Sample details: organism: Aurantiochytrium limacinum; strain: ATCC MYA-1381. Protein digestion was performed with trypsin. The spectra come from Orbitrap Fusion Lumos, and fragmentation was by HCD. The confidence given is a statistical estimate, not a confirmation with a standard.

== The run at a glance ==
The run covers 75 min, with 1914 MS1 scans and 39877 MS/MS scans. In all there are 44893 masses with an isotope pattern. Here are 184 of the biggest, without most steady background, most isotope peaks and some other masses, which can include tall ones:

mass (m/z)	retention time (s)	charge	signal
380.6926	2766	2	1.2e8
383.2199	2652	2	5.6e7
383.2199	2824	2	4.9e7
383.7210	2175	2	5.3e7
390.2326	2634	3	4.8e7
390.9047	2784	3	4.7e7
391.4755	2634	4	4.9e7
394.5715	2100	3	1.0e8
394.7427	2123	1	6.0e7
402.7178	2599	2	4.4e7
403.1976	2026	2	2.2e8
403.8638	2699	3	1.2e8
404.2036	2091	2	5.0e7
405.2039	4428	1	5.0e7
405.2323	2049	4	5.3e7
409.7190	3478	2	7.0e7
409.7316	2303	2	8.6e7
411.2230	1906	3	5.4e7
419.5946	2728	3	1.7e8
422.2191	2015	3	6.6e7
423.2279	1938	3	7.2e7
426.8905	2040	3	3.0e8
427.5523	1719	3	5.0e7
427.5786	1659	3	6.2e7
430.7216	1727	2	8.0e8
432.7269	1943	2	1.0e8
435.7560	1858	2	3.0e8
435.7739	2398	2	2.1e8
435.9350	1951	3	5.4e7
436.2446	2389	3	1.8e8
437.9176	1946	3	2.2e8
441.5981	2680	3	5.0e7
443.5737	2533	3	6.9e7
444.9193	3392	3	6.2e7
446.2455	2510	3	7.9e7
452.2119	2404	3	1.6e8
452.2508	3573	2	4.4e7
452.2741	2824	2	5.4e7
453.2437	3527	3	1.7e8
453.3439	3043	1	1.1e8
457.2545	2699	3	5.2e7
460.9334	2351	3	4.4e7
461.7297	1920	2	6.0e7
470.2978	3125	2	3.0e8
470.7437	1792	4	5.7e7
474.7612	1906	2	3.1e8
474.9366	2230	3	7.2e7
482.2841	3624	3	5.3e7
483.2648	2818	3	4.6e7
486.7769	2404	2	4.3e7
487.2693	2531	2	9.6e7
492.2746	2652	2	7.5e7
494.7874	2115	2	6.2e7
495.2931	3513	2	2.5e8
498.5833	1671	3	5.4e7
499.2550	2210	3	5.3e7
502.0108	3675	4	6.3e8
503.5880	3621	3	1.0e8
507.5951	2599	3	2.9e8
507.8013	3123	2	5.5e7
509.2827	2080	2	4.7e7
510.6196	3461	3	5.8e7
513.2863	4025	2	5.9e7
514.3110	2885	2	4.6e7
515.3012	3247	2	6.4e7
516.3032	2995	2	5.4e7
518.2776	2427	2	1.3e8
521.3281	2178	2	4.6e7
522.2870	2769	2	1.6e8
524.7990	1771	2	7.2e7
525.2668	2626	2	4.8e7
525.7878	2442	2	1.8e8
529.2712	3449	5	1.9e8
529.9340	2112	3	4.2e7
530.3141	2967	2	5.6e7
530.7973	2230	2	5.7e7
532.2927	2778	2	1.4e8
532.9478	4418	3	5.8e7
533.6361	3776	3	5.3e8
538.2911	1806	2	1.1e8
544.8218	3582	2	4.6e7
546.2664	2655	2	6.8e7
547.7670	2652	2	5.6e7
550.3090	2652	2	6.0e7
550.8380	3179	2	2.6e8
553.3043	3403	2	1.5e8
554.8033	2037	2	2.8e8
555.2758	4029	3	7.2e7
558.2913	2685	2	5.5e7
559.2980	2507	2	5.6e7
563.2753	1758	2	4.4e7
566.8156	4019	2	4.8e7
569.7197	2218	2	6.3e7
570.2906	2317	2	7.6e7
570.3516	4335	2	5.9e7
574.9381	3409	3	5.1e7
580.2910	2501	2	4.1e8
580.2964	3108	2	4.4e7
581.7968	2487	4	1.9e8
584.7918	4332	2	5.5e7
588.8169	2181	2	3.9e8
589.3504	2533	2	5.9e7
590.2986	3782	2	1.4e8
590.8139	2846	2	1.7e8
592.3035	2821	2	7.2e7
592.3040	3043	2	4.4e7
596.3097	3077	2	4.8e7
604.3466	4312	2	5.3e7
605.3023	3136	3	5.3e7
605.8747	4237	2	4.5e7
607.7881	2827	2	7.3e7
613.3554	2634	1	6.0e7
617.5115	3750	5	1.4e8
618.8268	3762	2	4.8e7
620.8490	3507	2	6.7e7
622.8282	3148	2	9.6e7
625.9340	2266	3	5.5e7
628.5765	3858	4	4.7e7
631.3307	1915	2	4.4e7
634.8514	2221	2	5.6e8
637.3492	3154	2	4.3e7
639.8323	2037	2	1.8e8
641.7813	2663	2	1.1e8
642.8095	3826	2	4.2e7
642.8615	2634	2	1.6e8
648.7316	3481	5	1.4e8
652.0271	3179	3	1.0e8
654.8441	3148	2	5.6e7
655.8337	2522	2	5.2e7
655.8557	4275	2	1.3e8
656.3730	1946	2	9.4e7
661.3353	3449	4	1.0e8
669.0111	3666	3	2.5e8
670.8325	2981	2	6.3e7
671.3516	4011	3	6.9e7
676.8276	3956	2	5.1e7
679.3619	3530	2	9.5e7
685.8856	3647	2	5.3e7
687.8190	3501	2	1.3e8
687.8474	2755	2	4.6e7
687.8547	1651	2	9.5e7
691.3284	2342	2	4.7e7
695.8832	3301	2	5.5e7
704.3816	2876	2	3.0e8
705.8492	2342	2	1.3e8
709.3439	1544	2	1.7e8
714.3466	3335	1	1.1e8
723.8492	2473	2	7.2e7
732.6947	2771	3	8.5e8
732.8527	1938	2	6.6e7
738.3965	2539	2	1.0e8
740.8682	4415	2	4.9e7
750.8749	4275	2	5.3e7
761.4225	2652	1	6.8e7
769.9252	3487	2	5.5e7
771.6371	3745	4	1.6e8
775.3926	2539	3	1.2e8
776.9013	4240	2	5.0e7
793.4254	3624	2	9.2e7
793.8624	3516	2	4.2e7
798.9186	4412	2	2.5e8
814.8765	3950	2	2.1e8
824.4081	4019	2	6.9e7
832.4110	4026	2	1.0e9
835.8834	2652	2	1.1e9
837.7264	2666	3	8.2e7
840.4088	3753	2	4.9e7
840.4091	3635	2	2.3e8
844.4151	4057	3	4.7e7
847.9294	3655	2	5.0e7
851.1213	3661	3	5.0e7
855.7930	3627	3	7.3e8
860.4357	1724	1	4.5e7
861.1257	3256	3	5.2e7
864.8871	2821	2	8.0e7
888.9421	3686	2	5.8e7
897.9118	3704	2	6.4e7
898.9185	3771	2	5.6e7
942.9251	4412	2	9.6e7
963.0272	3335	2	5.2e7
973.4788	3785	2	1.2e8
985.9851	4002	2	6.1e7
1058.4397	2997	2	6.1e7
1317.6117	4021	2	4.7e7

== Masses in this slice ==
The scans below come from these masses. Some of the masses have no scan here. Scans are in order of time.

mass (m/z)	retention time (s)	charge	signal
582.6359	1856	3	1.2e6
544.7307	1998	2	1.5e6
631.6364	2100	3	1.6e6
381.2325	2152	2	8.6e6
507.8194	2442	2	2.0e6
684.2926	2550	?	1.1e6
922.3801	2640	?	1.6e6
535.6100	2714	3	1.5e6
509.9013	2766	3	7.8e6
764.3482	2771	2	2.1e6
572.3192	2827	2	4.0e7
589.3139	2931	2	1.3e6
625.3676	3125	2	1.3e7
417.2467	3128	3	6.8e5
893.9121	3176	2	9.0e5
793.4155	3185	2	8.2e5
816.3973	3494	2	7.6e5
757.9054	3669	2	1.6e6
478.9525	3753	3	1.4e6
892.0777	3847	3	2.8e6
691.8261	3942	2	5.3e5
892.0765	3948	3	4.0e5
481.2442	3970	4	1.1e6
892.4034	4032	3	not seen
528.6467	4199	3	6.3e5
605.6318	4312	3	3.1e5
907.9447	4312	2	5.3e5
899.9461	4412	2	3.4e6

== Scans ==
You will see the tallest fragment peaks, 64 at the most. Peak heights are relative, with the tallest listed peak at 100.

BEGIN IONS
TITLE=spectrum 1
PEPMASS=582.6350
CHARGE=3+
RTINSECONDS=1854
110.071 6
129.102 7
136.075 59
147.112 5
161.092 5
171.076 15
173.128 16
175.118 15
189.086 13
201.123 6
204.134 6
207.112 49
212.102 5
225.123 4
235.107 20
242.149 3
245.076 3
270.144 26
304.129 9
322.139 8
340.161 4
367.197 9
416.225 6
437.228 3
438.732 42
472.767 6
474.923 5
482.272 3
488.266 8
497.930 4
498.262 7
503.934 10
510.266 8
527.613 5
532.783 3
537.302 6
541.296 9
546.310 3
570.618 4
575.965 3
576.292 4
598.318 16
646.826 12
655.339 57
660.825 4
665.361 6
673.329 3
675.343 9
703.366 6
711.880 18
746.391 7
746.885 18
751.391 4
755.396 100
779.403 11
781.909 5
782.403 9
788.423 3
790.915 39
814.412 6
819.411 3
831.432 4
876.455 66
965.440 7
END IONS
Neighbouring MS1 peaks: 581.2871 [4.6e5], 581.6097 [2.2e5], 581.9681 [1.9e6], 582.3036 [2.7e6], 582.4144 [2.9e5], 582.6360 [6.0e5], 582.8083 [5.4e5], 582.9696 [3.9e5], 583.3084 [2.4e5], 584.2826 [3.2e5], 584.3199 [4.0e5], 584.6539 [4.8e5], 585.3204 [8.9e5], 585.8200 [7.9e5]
Proposed peptide: YASINNHLGVEQSRR picked at isotope +2
How sure: confident
Other possibilities: none in contention
Peak annotations: 110.071 [immonium H]; 136.075 [immonium Y]; 173.128 [int(SI-CO)]; 175.118 [y1]; 201.123 [int(SI)]; 207.112 [a2]; 235.107 [b2]; 304.129 [b3-H2O]; 322.139 [b3]; 416.225 [y7^2]; 472.767 [y8^2]; 474.923 [y12^3]; 503.934 [y13^3]; 527.613 [y14^3]; 532.783 [y9-NH3^2]; 541.296 [y9^2]; 546.310 [y4]; 575.965 [prec-H2O^3]; 576.292 [prec-NH3^3]; 598.318 [y10^2]; 646.826 [y11-NH3^2]; 655.339 [y11^2]; 703.366 [y12-NH3^2]; 711.880 [y12^2]; 746.391 [y13-H2O^2]; 746.885 [y13-NH3^2]; 755.396 [y13^2]; 781.909 [y14-H2O^2]; 782.403 [y14-NH3^2]; 790.915 [y14^2]; 814.412 [y7-NH3]

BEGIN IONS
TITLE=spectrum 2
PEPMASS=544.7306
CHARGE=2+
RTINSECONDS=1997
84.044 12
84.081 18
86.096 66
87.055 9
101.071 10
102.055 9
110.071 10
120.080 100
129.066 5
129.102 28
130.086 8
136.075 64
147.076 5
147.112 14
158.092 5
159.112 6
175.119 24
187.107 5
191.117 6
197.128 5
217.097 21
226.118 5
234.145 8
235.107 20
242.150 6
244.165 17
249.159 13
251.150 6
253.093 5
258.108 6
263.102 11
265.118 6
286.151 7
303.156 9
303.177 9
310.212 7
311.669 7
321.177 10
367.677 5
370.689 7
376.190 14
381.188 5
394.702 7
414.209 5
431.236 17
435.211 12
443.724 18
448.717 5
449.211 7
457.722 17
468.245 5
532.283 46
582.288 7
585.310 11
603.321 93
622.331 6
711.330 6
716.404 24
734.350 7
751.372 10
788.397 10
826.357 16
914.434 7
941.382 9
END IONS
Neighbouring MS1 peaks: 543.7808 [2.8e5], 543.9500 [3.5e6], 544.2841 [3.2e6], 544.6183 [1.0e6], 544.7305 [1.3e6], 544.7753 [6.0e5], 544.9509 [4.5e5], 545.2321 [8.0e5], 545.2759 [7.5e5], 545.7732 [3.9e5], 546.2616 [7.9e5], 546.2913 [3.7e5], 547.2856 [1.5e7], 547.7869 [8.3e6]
Proposed peptide: no peptide assigned

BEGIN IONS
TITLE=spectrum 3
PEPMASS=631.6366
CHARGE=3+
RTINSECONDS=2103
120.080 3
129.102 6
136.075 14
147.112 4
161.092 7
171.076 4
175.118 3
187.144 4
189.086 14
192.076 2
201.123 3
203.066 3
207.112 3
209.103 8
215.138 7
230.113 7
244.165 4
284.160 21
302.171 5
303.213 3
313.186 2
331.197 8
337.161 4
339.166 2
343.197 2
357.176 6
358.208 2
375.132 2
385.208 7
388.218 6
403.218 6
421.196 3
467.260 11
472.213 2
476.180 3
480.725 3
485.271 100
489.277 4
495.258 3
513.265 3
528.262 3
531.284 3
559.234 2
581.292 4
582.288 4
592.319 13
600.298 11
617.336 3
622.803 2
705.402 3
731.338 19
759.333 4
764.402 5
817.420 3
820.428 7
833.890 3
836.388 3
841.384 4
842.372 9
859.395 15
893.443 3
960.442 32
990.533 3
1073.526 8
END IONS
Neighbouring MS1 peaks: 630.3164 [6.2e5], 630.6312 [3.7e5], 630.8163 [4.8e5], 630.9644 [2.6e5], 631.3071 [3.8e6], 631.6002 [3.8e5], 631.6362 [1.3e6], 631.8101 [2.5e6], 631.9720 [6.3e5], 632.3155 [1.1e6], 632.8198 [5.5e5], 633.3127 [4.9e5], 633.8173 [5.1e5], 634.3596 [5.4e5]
Proposed peptide: AHQVVEDGYEFQADRK picked at isotope +1
How sure: probable
Other possibilities: none in contention
Peak annotations: 120.080 [immonium F]; 129.102 [y1-H2O]; 136.075 [immonium Y]; 147.112 [y1]; 209.103 [b2]; 303.213 [y2]; 337.161 [b3]; 489.277 [y4]; 617.336 [y5]; 764.402 [y6]; 833.890 [y14-NH3^2]; 836.388 [b8]; 893.443 [y7]

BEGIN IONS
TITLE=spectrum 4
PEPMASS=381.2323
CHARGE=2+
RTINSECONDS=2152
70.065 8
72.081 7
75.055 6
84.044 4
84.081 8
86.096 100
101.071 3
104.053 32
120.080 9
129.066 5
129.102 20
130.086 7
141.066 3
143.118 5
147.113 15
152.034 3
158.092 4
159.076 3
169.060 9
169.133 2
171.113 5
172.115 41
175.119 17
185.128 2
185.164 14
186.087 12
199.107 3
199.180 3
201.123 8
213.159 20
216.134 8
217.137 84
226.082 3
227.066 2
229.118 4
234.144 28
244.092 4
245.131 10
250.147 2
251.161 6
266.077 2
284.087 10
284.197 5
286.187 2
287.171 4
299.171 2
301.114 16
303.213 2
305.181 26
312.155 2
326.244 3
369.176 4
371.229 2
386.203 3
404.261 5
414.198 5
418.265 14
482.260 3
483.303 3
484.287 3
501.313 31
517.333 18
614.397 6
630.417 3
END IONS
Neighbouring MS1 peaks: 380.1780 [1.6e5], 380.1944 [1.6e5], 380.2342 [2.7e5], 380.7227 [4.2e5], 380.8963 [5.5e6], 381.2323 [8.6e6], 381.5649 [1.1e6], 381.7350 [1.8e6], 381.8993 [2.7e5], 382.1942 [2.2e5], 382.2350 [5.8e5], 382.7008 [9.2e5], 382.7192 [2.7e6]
Proposed peptide: MIVLASK
How sure: confident
Other possibilities: none in contention
Peak annotations: 72.081 [immonium V]; 84.081 [immonium K-NH3]; 86.096 [immonium L/I]; 104.053 [immonium M]; 129.102 [y1-H2O]; 130.086 [y1-NH3]; 141.066 [int(AS-H2O)]; 147.113 [y1]; 159.076 [int(AS)]; 185.128 [int(LA)]; 185.164 [int(IV-CO)]; 201.123 [y4-NH3^2]; 213.159 [int(IV)]; 216.134 [y2-H2O]; 217.137 [a2]; 234.144 [y2]; 245.131 [b2]; 284.197 [int(VLA)]; 287.171 [y3-H2O]; 305.181 [y3]; 326.244 [int(IVL)]; 371.229 [int(VLAS)]; 418.265 [y4]; 517.333 [y5]; 630.417 [y6]

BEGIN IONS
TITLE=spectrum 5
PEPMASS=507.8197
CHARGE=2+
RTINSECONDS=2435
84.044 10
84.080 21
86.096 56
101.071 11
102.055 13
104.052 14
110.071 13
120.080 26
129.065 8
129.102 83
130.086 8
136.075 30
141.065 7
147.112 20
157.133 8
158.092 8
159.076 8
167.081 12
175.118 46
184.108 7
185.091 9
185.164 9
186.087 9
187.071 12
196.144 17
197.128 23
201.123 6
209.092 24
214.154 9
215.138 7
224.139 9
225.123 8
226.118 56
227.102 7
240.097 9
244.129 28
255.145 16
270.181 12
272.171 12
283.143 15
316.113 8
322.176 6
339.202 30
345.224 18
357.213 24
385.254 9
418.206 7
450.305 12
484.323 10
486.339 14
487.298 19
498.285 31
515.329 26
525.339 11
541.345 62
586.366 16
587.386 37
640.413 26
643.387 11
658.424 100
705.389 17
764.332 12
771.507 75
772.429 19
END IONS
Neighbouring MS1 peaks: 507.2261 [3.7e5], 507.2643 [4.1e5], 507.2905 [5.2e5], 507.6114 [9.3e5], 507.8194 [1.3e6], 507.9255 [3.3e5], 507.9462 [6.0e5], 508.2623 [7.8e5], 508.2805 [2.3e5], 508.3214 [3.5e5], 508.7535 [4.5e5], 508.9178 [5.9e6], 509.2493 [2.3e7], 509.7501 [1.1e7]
Proposed peptide: DKLATLVVR
How sure: confident
Other possibilities: none in contention
Peak annotations: 84.080 [immonium K-NH3]; 86.096 [immonium L/I]; 158.092 [y1-NH3]; 175.118 [y1]; 226.118 [b2-H2O]; 227.102 [b2-NH3]; 244.129 [b2]; 339.202 [b3-H2O]; 357.213 [b3]; 450.305 [y8^2]; 486.339 [y4]; 587.386 [y5]; 640.413 [y6-H2O]; 658.424 [y6]; 771.507 [y7]

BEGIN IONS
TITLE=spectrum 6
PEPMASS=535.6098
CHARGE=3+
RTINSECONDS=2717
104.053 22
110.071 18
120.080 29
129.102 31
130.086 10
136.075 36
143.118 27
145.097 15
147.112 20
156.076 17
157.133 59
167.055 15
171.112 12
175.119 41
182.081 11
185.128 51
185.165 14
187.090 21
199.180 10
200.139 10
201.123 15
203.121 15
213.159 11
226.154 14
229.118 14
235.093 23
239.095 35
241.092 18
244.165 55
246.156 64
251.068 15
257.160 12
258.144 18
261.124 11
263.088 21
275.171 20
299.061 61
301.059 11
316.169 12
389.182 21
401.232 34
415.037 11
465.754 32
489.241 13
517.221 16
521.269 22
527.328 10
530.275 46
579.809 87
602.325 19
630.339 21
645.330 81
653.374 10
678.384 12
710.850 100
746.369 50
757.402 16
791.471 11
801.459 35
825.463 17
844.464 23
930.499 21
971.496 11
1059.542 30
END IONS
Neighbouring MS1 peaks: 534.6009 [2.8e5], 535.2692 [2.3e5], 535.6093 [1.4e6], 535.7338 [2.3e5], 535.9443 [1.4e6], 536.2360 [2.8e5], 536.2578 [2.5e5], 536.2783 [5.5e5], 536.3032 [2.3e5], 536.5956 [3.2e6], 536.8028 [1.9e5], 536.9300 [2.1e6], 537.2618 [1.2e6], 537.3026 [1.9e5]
Proposed peptide: LAMMVEEGK[Methyl]INEAR
How sure: probable
Other possibilities: none in contention
Peak annotations: 104.053 [immonium M]; 157.133 [a2]; 175.119 [y1]; 185.128 [b2]; 200.139 [int(GK[Methyl])]; 201.123 [int(VE-CO)]; 229.118 [int(VE)]; 235.093 [int(MM-CO)]; 246.156 [y2]; 263.088 [int(MM)]; 316.169 [b3]; 401.232 [y7^2]; 465.754 [y8^2]; 489.241 [y4]; 521.269 [y9-H2O^2]; 530.275 [y9^2]; 579.809 [y10^2]; 602.325 [y5]; 645.330 [y11^2]; 710.850 [y12^2]; 746.369 [y13^2]; 801.459 [y7]; 930.499 [y8]; 1059.542 [y9]

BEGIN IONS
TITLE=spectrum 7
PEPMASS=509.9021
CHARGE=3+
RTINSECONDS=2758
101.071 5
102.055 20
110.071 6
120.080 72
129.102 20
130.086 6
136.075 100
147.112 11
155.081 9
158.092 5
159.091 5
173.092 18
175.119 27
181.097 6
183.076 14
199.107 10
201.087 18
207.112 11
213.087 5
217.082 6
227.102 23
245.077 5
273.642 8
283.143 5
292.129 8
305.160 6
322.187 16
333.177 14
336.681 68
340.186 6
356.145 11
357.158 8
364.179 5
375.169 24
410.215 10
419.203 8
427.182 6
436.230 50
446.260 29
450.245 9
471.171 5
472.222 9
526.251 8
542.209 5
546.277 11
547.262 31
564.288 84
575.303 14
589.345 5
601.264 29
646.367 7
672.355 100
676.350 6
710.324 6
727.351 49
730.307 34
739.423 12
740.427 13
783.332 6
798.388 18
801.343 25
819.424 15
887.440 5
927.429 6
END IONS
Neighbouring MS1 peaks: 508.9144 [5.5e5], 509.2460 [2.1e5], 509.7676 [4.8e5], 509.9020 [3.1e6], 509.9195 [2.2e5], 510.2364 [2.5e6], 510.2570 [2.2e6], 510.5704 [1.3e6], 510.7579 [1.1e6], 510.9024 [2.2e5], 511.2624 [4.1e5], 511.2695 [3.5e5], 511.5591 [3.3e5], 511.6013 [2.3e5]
Proposed peptide: KMDPEEAYQNFR
How sure: confident
Other possibilities: none in contention
Peak annotations: 101.071 [immonium Q]; 102.055 [immonium E]; 120.080 [immonium F]; 136.075 [immonium Y]; 158.092 [y1-NH3]; 173.092 [int(EA-CO)]; 175.119 [y1]; 183.076 [int(EA-H2O)]; 199.107 [int(PE-CO)]; 201.087 [int(EA)]; 213.087 [int(DP)]; 227.102 [int(PE)]; 292.129 [b5-H2O^2]; 305.160 [y2-NH3]; 322.187 [y2]; 356.145 [int(PEE)]; 357.158 [b3-H2O]; 364.179 [y5^2]; 375.169 [b3]; 419.203 [y3-NH3]; 427.182 [int(PEEA)]; 436.230 [y3]; 471.171 [int(DPEE)]; 472.222 [b4]; 546.277 [y4-H2O]; 547.262 [y4-NH3]; 564.288 [y4]; 601.264 [b5]; 710.324 [y5-NH3]; 727.351 [y5]; 730.307 [b6]; 783.332 [b7-H2O]; 798.388 [y6]; 801.343 [b7]; 927.429 [y7]

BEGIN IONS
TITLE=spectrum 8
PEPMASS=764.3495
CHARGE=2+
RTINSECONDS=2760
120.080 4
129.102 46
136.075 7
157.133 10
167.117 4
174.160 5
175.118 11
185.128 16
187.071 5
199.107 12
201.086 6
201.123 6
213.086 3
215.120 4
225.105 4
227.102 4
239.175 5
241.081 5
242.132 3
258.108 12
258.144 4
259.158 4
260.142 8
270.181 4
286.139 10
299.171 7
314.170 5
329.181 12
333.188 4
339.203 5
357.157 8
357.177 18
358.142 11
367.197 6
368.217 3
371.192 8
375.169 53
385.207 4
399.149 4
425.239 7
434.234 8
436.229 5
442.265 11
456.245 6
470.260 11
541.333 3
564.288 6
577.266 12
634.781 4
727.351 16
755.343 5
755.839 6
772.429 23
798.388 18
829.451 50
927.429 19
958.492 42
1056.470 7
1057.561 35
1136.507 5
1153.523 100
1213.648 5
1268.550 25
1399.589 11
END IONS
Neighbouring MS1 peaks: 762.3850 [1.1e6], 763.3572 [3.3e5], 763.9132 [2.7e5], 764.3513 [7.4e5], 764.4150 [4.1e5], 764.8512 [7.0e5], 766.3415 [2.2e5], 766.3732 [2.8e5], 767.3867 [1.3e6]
The same neutral mass as scan 7, at another charge and at about the same time. Recurring here: that scan's b3, y1, y3, y4, y5, y6 and y7.
Proposed peptide: KMDPEEAYQNFR
How sure: confident
Other possibilities: none in contention
Peak annotations: 120.080 [immonium F]; 136.075 [immonium Y]; 175.118 [y1]; 199.107 [int(PE-CO)]; 201.086 [int(EA)]; 213.086 [int(DP)]; 227.102 [int(PE)]; 242.132 [b2-H2O]; 260.142 [b2]; 357.157 [b3-H2O]; 358.142 [b3-NH3]; 375.169 [b3]; 436.229 [y3]; 564.288 [y4]; 577.266 [y9^2]; 634.781 [y10^2]; 727.351 [y5]; 755.343 [prec-H2O^2]; 755.839 [prec-NH3^2]; 798.388 [y6]; 927.429 [y7]; 1056.470 [y8]; 1136.507 [y9-NH3]; 1153.523 [y9]; 1268.550 [y10]; 1399.589 [y11]

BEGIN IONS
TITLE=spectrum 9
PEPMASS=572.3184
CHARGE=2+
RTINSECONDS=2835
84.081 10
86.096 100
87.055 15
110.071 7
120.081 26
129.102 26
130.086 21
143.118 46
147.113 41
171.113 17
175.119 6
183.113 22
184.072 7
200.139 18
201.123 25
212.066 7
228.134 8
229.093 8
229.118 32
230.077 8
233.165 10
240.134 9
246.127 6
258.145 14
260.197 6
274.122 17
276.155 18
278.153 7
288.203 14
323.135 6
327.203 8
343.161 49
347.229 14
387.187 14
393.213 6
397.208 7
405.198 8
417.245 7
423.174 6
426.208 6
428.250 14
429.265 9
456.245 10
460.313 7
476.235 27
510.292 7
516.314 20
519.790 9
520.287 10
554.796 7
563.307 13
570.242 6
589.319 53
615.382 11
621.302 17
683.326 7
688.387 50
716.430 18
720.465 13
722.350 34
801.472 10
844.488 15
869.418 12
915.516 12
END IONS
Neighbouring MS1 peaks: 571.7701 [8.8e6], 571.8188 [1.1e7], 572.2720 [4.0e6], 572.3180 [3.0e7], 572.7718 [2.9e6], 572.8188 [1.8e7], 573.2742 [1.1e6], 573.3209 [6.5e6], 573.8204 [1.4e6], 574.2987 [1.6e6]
Proposed peptide: NNGHFIISIK picked at isotope +1
How sure: confident
Other possibilities: none in contention
Peak annotations: 84.081 [immonium K-NH3]; 86.096 [immonium L/I]; 87.055 [a1]; 110.071 [immonium H]; 120.081 [immonium F]; 129.102 [y1-H2O]; 130.086 [y1-NH3]; 147.113 [y1]; 212.066 [b2-NH3]; 229.093 [b2]; 260.197 [y2]; 347.229 [y3]; 423.174 [b4]; 429.265 [y7^2]; 460.313 [y4]; 563.307 [prec-NH3^2]; 570.242 [b5]; 683.326 [b6]; 720.465 [y6]

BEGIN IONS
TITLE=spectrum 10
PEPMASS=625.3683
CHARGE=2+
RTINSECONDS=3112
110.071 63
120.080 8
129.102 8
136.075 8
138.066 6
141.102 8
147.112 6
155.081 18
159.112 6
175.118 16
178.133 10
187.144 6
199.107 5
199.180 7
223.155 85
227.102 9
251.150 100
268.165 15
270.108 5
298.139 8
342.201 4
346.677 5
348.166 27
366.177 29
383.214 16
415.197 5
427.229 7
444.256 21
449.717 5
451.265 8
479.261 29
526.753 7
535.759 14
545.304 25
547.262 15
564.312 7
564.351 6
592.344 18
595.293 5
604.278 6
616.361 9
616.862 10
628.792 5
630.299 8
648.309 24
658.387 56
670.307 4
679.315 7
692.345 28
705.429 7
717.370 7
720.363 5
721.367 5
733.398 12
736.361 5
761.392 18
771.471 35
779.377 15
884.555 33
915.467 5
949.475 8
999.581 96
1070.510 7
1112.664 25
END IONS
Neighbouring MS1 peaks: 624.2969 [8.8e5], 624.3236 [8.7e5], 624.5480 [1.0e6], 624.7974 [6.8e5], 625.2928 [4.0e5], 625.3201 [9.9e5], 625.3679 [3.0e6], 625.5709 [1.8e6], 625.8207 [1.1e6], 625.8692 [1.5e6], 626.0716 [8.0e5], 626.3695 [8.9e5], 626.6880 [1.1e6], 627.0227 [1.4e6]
Proposed peptide: HLDLLLTPATR
How sure: confident
Other possibilities: none in contention
Peak annotations: 110.071 [immonium H]; 175.118 [y1]; 199.107 [int(TP)]; 223.155 [a2]; 251.150 [b2]; 342.201 [int(LDL)]; 348.166 [b3-H2O]; 366.177 [b3]; 427.229 [y4-NH3]; 444.256 [y4]; 451.265 [a4]; 479.261 [b4]; 545.304 [y5]; 564.351 [a5]; 592.344 [b5]; 616.361 [prec-H2O^2]; 616.862 [prec-H2O^2 isotope]; 658.387 [y6]; 705.429 [b6]; 771.471 [y7]; 884.555 [y8]; 999.581 [y9]; 1112.664 [y10]

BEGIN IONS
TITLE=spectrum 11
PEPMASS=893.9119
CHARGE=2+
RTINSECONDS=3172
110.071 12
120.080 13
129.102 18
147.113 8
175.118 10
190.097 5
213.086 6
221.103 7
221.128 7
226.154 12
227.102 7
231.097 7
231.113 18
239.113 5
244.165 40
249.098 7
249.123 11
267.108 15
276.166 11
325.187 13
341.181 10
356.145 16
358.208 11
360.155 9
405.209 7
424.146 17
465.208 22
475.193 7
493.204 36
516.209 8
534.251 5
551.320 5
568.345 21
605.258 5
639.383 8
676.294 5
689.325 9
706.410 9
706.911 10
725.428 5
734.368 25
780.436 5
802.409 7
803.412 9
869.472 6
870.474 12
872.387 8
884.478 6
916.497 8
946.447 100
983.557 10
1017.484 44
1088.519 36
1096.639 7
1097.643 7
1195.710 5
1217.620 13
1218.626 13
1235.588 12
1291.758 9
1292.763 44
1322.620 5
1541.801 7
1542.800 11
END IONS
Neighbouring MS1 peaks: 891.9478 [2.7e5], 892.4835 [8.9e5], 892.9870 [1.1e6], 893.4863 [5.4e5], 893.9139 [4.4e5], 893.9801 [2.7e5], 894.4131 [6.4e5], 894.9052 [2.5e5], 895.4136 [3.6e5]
Proposed peptide: FTESSFAAPDSIQ[Deamidated]ETR
How sure: confident
Other possibilities: none in contention
Peak annotations: 120.080 [immonium F]; 175.118 [y1]; 221.128 [a2]; 231.113 [b2-H2O]; 249.123 [b2]; 276.166 [y2]; 360.155 [b3-H2O]; 405.209 [y3]; 465.208 [y8-NH3^2]; 534.251 [y4]; 734.368 [y6]; 946.447 [y8]; 1017.484 [y9]; 1088.519 [y10]; 1235.588 [y11]; 1322.620 [y12]

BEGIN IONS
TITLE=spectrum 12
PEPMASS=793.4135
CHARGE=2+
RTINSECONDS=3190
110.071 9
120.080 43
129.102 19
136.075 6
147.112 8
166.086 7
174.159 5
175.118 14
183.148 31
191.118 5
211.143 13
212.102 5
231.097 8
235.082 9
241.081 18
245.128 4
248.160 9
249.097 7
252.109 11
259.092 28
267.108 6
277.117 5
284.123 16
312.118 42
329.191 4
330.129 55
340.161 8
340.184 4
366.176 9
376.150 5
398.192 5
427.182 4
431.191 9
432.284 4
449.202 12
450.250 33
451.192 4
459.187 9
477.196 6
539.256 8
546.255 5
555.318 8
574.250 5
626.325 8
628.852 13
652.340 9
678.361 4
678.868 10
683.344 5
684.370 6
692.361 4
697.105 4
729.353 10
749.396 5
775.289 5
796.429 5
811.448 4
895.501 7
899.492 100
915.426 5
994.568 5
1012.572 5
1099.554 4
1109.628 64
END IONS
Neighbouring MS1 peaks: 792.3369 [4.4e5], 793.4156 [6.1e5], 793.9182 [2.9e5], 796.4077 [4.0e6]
Proposed peptide: EEAFPIPNQQAITK
How sure: confident
Other possibilities: none in contention
Peak annotations: 120.080 [immonium F]; 129.102 [y1-H2O]; 147.112 [y1]; 183.148 [int(PI-CO)]; 211.143 [int(PI)]; 212.102 [int(PN)]; 231.097 [a2]; 241.081 [b2-H2O]; 245.128 [int(FP)]; 248.160 [y2]; 259.092 [b2]; 312.118 [b3-H2O]; 330.129 [b3]; 340.161 [int(PNQ)]; 432.284 [y4]; 449.202 [a4]; 450.250 [y8^2]; 459.187 [b4-H2O]; 477.196 [b4]; 539.256 [int(PNQQA)]; 546.255 [a5]; 555.318 [y10^2]; 574.250 [b5]; 628.852 [y11^2]; 652.340 [int(PNQQAI)]; 899.492 [y8]; 994.568 [y9-H2O]; 1012.572 [y9]; 1109.628 [y10]

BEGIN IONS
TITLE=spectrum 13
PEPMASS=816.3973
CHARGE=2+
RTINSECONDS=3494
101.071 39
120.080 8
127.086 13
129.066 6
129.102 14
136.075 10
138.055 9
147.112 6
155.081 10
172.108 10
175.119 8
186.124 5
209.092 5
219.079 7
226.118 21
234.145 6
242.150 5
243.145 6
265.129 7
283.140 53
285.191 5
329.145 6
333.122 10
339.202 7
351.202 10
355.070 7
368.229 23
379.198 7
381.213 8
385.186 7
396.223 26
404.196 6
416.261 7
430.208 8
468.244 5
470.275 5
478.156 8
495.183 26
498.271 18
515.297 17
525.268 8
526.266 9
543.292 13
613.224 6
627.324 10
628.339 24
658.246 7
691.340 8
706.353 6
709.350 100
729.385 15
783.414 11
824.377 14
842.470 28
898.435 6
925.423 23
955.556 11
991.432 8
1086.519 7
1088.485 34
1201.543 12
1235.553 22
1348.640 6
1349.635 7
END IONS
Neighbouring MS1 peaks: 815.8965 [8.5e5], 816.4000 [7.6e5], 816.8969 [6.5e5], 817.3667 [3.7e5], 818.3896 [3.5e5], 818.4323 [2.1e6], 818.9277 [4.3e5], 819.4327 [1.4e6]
Proposed peptide: GPQLFYTDPSGSFSK picked at isotope +1
How sure: confident
Other possibilities: none in contention
Peak annotations: 101.071 [immonium Q]; 120.080 [immonium F]; 127.086 [a2]; 129.102 [y1-H2O]; 136.075 [immonium Y]; 147.112 [y1]; 155.081 [b2]; 226.118 [int(PQ)]; 234.145 [y2]; 242.150 [int(QL)]; 265.129 [b3-H2O]; 283.140 [b3]; 329.145 [int(PSGS)]; 339.202 [int(PQL)]; 368.229 [a4]; 379.198 [b4-NH3]; 381.213 [y3]; 396.223 [b4]; 468.244 [y4]; 515.297 [a5]; 525.268 [y5]; 526.266 [b5-NH3]; 543.292 [b5]; 691.340 [y7-H2O]; 706.353 [b6]; 709.350 [y7]; 824.377 [y8]; 925.423 [y9]; 1088.485 [y10]; 1235.553 [y11]; 1348.640 [y12]; 1349.635 [y12 isotope]

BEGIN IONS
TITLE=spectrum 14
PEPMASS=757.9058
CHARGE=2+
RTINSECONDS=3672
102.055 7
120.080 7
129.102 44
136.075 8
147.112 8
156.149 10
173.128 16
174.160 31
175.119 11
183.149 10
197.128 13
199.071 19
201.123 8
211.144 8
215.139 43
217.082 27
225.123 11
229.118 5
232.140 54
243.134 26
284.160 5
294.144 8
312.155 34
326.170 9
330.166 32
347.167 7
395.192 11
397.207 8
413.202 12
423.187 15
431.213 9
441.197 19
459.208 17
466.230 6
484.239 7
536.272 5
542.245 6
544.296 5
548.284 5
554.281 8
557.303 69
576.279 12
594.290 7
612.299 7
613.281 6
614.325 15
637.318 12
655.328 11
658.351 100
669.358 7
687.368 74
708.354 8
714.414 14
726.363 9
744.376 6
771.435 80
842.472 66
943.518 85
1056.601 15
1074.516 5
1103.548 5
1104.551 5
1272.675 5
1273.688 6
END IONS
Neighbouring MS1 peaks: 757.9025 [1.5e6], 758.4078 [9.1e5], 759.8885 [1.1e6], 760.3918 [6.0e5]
Proposed peptide: ELSELTAITPIDGR
How sure: confident
Other possibilities: none in contention
Peak annotations: 102.055 [a1]; 173.128 [int(LS-CO)]; 175.119 [y1]; 183.149 [int(PI-CO)]; 199.071 [int(SE-H2O)]; 201.123 [int(LS)]; 211.144 [int(PI)]; 215.139 [a2]; 217.082 [int(SE)]; 225.123 [b2-H2O]; 229.118 [int(ID)]; 232.140 [y2]; 243.134 [b2]; 312.155 [b3-H2O]; 326.170 [int(PID)]; 330.166 [b3]; 347.167 [y3]; 431.213 [a4]; 441.197 [b4-H2O]; 459.208 [b4]; 554.281 [b5-H2O]; 557.303 [y5]; 655.328 [b6-H2O]; 658.351 [y6]; 726.363 [b7-H2O]; 744.376 [b7]; 771.435 [y7]; 842.472 [y8]; 943.518 [y9]; 1056.601 [y10]; 1272.675 [y12]; 1273.688 [y12 isotope]

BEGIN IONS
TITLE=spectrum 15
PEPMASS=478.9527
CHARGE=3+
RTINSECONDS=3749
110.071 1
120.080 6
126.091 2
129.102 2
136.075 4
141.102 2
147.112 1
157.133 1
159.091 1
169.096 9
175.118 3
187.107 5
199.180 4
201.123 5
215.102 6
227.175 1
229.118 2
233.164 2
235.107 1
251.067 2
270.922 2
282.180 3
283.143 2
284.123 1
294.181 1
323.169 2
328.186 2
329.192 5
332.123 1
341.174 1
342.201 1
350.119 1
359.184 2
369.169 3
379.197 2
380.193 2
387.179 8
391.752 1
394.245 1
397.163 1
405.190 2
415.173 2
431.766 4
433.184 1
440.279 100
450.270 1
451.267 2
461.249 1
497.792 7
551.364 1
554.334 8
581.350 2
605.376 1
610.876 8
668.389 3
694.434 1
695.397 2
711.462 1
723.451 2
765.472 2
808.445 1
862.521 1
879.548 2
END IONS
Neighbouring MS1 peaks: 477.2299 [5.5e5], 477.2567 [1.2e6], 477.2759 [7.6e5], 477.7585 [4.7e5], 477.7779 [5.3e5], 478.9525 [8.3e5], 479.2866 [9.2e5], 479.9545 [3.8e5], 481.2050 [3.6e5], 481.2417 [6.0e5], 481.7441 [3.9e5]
Proposed peptide: VDILDPAILRPGR
How sure: confident
Other possibilities: none in contention
Peak annotations: 141.102 [int(PA-CO)]; 169.096 [int(PA)]; 175.118 [y1]; 187.107 [a2]; 199.180 [int(IL-CO)]; 201.123 [int(DI-CO)]; 215.102 [b2]; 227.175 [int(IL)]; 229.118 [int(DI)]; 282.180 [int(PAI)]; 284.123 [int(DPA)]; 328.186 [b3]; 329.192 [y3]; 342.201 [int(DIL)]; 391.752 [y7^2]; 431.766 [y8-NH3^2]; 440.279 [y8^2]; 497.792 [y9^2]; 551.364 [int(PAILR)]; 554.334 [y10^2]; 581.350 [y5-NH3]; 610.876 [y11^2]; 668.389 [y12^2]; 694.434 [y6-NH3]; 711.462 [y6]; 765.472 [y7-NH3]; 862.521 [y8-NH3]; 879.548 [y8]

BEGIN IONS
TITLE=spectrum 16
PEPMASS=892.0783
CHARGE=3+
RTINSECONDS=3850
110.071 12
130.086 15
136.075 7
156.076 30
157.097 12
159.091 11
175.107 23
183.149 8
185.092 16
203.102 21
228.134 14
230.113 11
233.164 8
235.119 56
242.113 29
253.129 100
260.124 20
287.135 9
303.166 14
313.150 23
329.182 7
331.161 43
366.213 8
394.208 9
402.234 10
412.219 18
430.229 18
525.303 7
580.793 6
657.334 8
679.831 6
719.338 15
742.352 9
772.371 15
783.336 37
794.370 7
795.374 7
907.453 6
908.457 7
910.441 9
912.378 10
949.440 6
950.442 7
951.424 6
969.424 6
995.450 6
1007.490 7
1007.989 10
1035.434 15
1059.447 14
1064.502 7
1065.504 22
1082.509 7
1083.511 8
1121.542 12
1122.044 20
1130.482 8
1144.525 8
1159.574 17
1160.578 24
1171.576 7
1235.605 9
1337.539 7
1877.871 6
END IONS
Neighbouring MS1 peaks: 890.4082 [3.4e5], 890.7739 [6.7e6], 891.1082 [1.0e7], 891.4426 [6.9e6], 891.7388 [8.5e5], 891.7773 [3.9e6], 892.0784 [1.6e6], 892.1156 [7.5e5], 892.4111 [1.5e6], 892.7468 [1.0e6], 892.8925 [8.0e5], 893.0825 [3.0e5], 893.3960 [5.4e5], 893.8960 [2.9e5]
Proposed peptide: AYHEQLSVSEITNAAFEPSSM[Oxidation]MSK picked at isotope +1
How sure: possible
Other possibilities: AYHEQLSVSEITNAAFEPSSMM[Oxidation]SK picked at isotope +1 - unlikely
The fragments leave the site open.
Peak annotations, assuming the first: 110.071 [immonium H]; 130.086 [y1-NH3]; 136.075 [immonium Y]; 679.831 [b12^2]; 719.338 [y7-CH4SO]; 742.352 [b6]; 772.371 [b14^2]; 783.336 [y7]; 910.441 [b8-H2O]; 912.378 [y8]; 995.450 [y9-CH4SO]; 1059.447 [y9]; 1130.482 [y10]; 1144.525 [b10]

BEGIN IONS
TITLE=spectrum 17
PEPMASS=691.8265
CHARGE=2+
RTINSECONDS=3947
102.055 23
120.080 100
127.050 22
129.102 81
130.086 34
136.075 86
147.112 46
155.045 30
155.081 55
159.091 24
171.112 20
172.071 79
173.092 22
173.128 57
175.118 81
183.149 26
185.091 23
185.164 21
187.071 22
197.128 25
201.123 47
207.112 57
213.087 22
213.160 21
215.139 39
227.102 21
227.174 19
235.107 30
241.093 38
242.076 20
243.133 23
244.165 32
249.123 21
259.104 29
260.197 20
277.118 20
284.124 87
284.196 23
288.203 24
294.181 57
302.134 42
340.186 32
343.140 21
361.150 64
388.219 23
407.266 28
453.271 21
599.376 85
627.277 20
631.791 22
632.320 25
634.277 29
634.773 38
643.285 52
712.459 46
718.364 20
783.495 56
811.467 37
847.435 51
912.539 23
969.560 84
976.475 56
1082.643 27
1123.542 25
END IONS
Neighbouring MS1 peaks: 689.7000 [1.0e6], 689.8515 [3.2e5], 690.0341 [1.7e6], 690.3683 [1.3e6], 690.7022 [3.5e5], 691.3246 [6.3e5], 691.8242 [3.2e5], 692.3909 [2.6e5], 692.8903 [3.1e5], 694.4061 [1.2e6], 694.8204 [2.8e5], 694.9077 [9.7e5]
Proposed peptide: GNSFEYNYLFK picked at isotope +1
How sure: confident
Other possibilities: none in contention
Peak annotations: 102.055 [immonium E]; 120.080 [immonium F]; 129.102 [y1-H2O]; 130.086 [y1-NH3]; 136.075 [immonium Y]; 147.112 [y1]; 155.045 [b2-NH3]; 172.071 [b2]; 241.093 [b3-H2O]; 242.076 [b3-NH3]; 259.104 [b3]; 294.181 [y2]; 407.266 [y3]; 847.435 [y6]; 976.475 [y7]; 1123.542 [y8]

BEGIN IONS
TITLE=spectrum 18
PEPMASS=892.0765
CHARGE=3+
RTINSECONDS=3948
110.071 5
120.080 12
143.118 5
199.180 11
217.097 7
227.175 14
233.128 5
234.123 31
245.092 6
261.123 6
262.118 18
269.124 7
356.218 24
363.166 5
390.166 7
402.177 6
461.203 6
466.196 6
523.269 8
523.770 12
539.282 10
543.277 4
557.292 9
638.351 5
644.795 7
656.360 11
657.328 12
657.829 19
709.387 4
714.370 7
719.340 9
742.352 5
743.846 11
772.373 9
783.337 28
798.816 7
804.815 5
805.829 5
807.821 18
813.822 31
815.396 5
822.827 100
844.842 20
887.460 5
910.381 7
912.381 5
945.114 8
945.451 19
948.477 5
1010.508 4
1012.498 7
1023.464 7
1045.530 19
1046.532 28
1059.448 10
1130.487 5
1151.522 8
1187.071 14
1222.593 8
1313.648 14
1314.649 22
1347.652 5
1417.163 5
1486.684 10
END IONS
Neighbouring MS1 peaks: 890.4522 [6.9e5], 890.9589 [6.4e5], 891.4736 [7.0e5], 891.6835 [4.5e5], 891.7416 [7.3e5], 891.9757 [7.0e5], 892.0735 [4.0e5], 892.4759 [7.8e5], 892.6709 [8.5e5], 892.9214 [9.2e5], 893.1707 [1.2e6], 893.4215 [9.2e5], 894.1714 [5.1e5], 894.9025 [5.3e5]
Proposed peptide: AYHEQLSVSEITNAAFEPSSMM[Oxidation]SK picked at isotope +1
How sure: possible
Other possibilities: AYHEQLSVSEITNAAFEPSSM[Oxidation]MSK picked at isotope +1 - unlikely
The fragments leave the site open.
Peak annotations, assuming the first: 110.071 [immonium H]; 120.080 [immonium F]; 217.097 [b2-H2O]; 363.166 [y3-H2O]; 719.340 [y7-CH4SO]; 742.352 [b6]; 772.373 [b14^2]; 783.337 [y7]; 912.381 [y8]; 1059.448 [y9]; 1130.487 [y10]; 1151.522 [y21^2]

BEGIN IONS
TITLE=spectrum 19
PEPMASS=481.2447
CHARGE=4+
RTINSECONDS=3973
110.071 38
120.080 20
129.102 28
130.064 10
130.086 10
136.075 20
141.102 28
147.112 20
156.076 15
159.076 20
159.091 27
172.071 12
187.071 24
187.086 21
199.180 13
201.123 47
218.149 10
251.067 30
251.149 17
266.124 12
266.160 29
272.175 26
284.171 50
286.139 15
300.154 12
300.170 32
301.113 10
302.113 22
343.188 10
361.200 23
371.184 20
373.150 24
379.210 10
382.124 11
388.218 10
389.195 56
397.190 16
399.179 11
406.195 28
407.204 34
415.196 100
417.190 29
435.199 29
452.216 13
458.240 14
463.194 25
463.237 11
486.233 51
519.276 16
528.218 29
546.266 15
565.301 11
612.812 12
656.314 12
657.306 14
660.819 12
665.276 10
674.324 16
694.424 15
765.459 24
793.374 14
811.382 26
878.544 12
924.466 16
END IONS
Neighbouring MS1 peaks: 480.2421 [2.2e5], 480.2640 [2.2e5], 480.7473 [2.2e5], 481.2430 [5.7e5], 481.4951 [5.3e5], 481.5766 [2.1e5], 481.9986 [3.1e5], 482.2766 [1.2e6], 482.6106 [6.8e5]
Proposed peptide: no confident match

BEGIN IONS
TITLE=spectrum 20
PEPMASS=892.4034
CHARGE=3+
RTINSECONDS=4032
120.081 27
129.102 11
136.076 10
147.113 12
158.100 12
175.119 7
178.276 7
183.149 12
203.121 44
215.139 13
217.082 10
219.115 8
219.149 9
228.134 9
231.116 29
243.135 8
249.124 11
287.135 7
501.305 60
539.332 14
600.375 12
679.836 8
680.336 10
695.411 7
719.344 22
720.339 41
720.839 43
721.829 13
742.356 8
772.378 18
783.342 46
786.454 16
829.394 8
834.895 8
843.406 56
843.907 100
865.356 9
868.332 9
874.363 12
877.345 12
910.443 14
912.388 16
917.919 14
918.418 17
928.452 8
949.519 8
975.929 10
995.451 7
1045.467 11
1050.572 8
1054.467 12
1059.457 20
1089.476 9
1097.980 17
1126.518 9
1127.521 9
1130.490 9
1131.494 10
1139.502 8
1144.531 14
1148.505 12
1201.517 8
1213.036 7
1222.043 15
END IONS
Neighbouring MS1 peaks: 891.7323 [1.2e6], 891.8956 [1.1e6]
Proposed peptide: AYHEQLSVSEITNAAFEPSSM[Oxidation]MSK picked at isotope +2
How sure: unlikely
Other possibilities: AYHEQLSVSEITN[Deamidated]AAFEPSSM[Oxidation]MSK picked at isotope +1 - unlikely; AYHEQLSVSEITNAAFEPSSMM[Oxidation]SK picked at isotope +2 - unlikely
Peak annotations, assuming the first: 120.081 [immonium F]; 129.102 [y1-H2O]; 136.076 [immonium Y]; 147.113 [y1]; 287.135 [int(TNA)]; 679.836 [b12^2]; 680.336 [b12^2 isotope]; 719.344 [y7-CH4SO]; 742.356 [b6]; 772.378 [b14^2]; 783.342 [y7]; 829.394 [b7]; 910.443 [b8-H2O]; 912.388 [y8]; 928.452 [b8]; 995.451 [y9-CH4SO]; 1059.457 [y9]; 1126.518 [b10-H2O]; 1127.521 [b10-H2O isotope]; 1130.490 [y10]; 1131.494 [y10 isotope]; 1144.531 [b10]; 1201.517 [y11]

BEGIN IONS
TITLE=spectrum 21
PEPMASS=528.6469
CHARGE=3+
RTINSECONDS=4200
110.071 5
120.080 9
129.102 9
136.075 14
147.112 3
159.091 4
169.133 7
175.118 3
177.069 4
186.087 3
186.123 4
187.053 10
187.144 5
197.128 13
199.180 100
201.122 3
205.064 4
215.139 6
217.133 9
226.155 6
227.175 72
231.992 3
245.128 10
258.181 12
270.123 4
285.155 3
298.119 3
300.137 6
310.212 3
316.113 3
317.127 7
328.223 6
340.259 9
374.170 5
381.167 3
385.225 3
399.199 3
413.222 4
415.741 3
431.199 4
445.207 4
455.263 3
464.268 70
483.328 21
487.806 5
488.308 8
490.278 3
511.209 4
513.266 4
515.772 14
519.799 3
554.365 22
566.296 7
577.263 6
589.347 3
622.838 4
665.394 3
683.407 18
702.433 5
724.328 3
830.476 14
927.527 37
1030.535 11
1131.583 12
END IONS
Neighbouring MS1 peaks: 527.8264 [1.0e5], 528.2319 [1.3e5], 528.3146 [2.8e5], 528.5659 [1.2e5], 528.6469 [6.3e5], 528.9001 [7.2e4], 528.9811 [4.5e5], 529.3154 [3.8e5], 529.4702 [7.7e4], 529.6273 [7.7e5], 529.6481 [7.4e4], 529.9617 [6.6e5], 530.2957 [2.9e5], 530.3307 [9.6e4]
Proposed peptide: ILLLTCPFEAPK[Methyl]PK
How sure: likely
Other possibilities: none in contention
Peak annotations: 120.080 [immonium F]; 129.102 [y1-H2O]; 147.112 [y1]; 177.069 [int(TC-CO)]; 187.053 [int(TC-H2O)]; 187.144 [int(LT-CO)]; 197.128 [int(LT-H2O)]; 199.180 [a2]; 205.064 [int(TC)]; 215.139 [int(LT)]; 217.133 [int(PF-CO)]; 226.155 [y2-H2O]; 227.175 [b2]; 245.128 [int(PF)]; 310.212 [int(LLT-H2O)]; 328.223 [int(LLT)]; 340.259 [b3]; 374.170 [int(PFE)]; 415.741 [y7^2]; 445.207 [int(PFEA)]; 455.263 [y8-H2O^2]; 464.268 [y8^2]; 483.328 [y4]; 515.772 [y9^2]; 554.365 [y5]; 566.296 [y10^2]; 622.838 [y11^2]; 665.394 [y6-H2O]; 683.407 [y6]; 830.476 [y7]; 927.527 [y8]; 1030.535 [y9]; 1131.583 [y10]

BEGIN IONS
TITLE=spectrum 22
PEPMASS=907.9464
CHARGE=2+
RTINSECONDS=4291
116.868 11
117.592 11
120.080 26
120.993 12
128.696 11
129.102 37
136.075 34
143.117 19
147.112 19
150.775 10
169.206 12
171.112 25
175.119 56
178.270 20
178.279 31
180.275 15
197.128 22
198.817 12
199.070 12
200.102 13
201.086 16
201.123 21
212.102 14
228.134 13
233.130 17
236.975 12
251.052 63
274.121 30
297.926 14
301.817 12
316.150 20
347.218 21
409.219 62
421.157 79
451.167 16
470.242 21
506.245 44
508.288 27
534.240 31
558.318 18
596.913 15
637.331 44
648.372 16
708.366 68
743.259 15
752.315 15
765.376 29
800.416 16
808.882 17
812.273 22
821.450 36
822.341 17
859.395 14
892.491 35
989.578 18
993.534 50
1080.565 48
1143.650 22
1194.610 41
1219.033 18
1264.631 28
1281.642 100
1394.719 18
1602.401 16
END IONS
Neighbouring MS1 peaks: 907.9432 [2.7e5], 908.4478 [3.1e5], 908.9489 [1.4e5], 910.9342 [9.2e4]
Proposed peptide: AVCM[Oxidation]ISNSTAIAEVFSR
How sure: confident
Other possibilities: none in contention
Peak annotations: 120.080 [immonium F]; 143.117 [a2]; 171.112 [b2]; 175.119 [y1]; 201.086 [int(AE)]; 201.123 [int(IS)]; 251.052 [int(CM[Oxidation])]; 274.121 [b3]; 409.219 [y3]; 421.157 [b4]; 451.167 [int(CM[Oxidation]IS)]; 470.242 [b5-CH4SO]; 506.245 [a5]; 508.288 [y4]; 534.240 [b5]; 637.331 [y5]; 708.366 [y6]; 821.450 [y7]; 822.341 [b8]; 859.395 [b9-CH4SO]; 892.491 [y8]; 993.534 [y9]; 1080.565 [y10]; 1194.610 [y11]; 1281.642 [y12]; 1394.719 [y13]

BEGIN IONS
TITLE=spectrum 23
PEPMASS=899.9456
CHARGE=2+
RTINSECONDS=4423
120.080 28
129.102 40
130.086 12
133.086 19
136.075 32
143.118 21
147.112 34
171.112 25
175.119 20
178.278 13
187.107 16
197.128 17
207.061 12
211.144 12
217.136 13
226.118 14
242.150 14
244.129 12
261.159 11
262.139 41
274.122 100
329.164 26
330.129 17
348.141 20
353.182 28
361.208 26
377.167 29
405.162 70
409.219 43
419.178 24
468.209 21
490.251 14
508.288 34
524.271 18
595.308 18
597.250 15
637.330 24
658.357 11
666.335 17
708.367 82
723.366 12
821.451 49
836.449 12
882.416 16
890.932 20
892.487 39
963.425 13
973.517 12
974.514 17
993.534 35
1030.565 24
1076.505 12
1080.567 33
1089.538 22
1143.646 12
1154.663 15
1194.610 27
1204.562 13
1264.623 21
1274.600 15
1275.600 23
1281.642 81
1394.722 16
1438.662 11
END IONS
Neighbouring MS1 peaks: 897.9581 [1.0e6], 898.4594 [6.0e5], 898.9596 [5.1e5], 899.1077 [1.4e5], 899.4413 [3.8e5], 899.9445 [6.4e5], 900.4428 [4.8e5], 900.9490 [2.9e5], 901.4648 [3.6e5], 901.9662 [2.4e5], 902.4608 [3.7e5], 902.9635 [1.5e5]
Relative to scan 22, this peptide measures about 16.00 Da lighter. The peaks in common include that scan's y6, y7, y8, y9, y10, y11, y12 and y13. Shifted by that mass: that scan's b4 to 405.162.
Proposed peptide: AVCMISNSTAIAEVFSR
How sure: confident
Other possibilities: none in contention
Peak annotations: 120.080 [immonium F]; 143.118 [a2]; 171.112 [b2]; 175.119 [y1]; 274.122 [b3]; 348.141 [int(CMI)]; 377.167 [a4]; 405.162 [b4]; 409.219 [y3]; 508.288 [y4]; 637.330 [y5]; 708.367 [y6]; 821.451 [y7]; 890.932 [prec-H2O^2]; 892.487 [y8]; 993.534 [y9]; 1080.567 [y10]; 1194.610 [y11]; 1264.623 [y12-NH3]; 1281.642 [y12]; 1394.722 [y13]

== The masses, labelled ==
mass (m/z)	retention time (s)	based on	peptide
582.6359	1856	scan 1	YASINNHLGVEQSRR picked at isotope +2
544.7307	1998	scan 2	unknown
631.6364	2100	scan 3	AHQVVEDGYEFQADRK picked at isotope +1
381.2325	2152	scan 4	MIVLASK
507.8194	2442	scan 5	DKLATLVVR
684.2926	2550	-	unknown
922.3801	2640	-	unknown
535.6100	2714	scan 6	LAMMVEEGK[Methyl]INEAR
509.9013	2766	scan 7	KMDPEEAYQNFR
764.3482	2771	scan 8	KMDPEEAYQNFR
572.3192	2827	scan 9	NNGHFIISIK picked at isotope +1
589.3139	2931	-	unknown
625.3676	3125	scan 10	HLDLLLTPATR
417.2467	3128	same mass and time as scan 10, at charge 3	HLDLLLTPATR
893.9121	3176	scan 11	FTESSFAAPDSIQ[Deamidated]ETR
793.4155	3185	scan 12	EEAFPIPNQQAITK
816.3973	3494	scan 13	GPQLFYTDPSGSFSK picked at isotope +1
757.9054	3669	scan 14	ELSELTAITPIDGR
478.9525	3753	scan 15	VDILDPAILRPGR
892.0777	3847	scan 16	AYHEQLSVSEITNAAFEPSSM[Oxidation]MSK picked at isotope +1 (site uncertain)
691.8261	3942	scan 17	GNSFEYNYLFK picked at isotope +1
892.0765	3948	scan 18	AYHEQLSVSEITNAAFEPSSMM[Oxidation]SK picked at isotope +1 (site uncertain)
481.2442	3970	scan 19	unknown
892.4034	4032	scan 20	AYHEQLSVSEITNAAFEPSSM[Oxidation]MSK picked at isotope +2 (modification uncertain)
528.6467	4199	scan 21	ILLLTCPFEAPK[Methyl]PK (uncertain)
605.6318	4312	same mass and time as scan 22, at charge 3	AVCM[Oxidation]ISNSTAIAEVFSR
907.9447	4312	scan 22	AVCM[Oxidation]ISNSTAIAEVFSR
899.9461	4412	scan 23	AVCMISNSTAIAEVFSR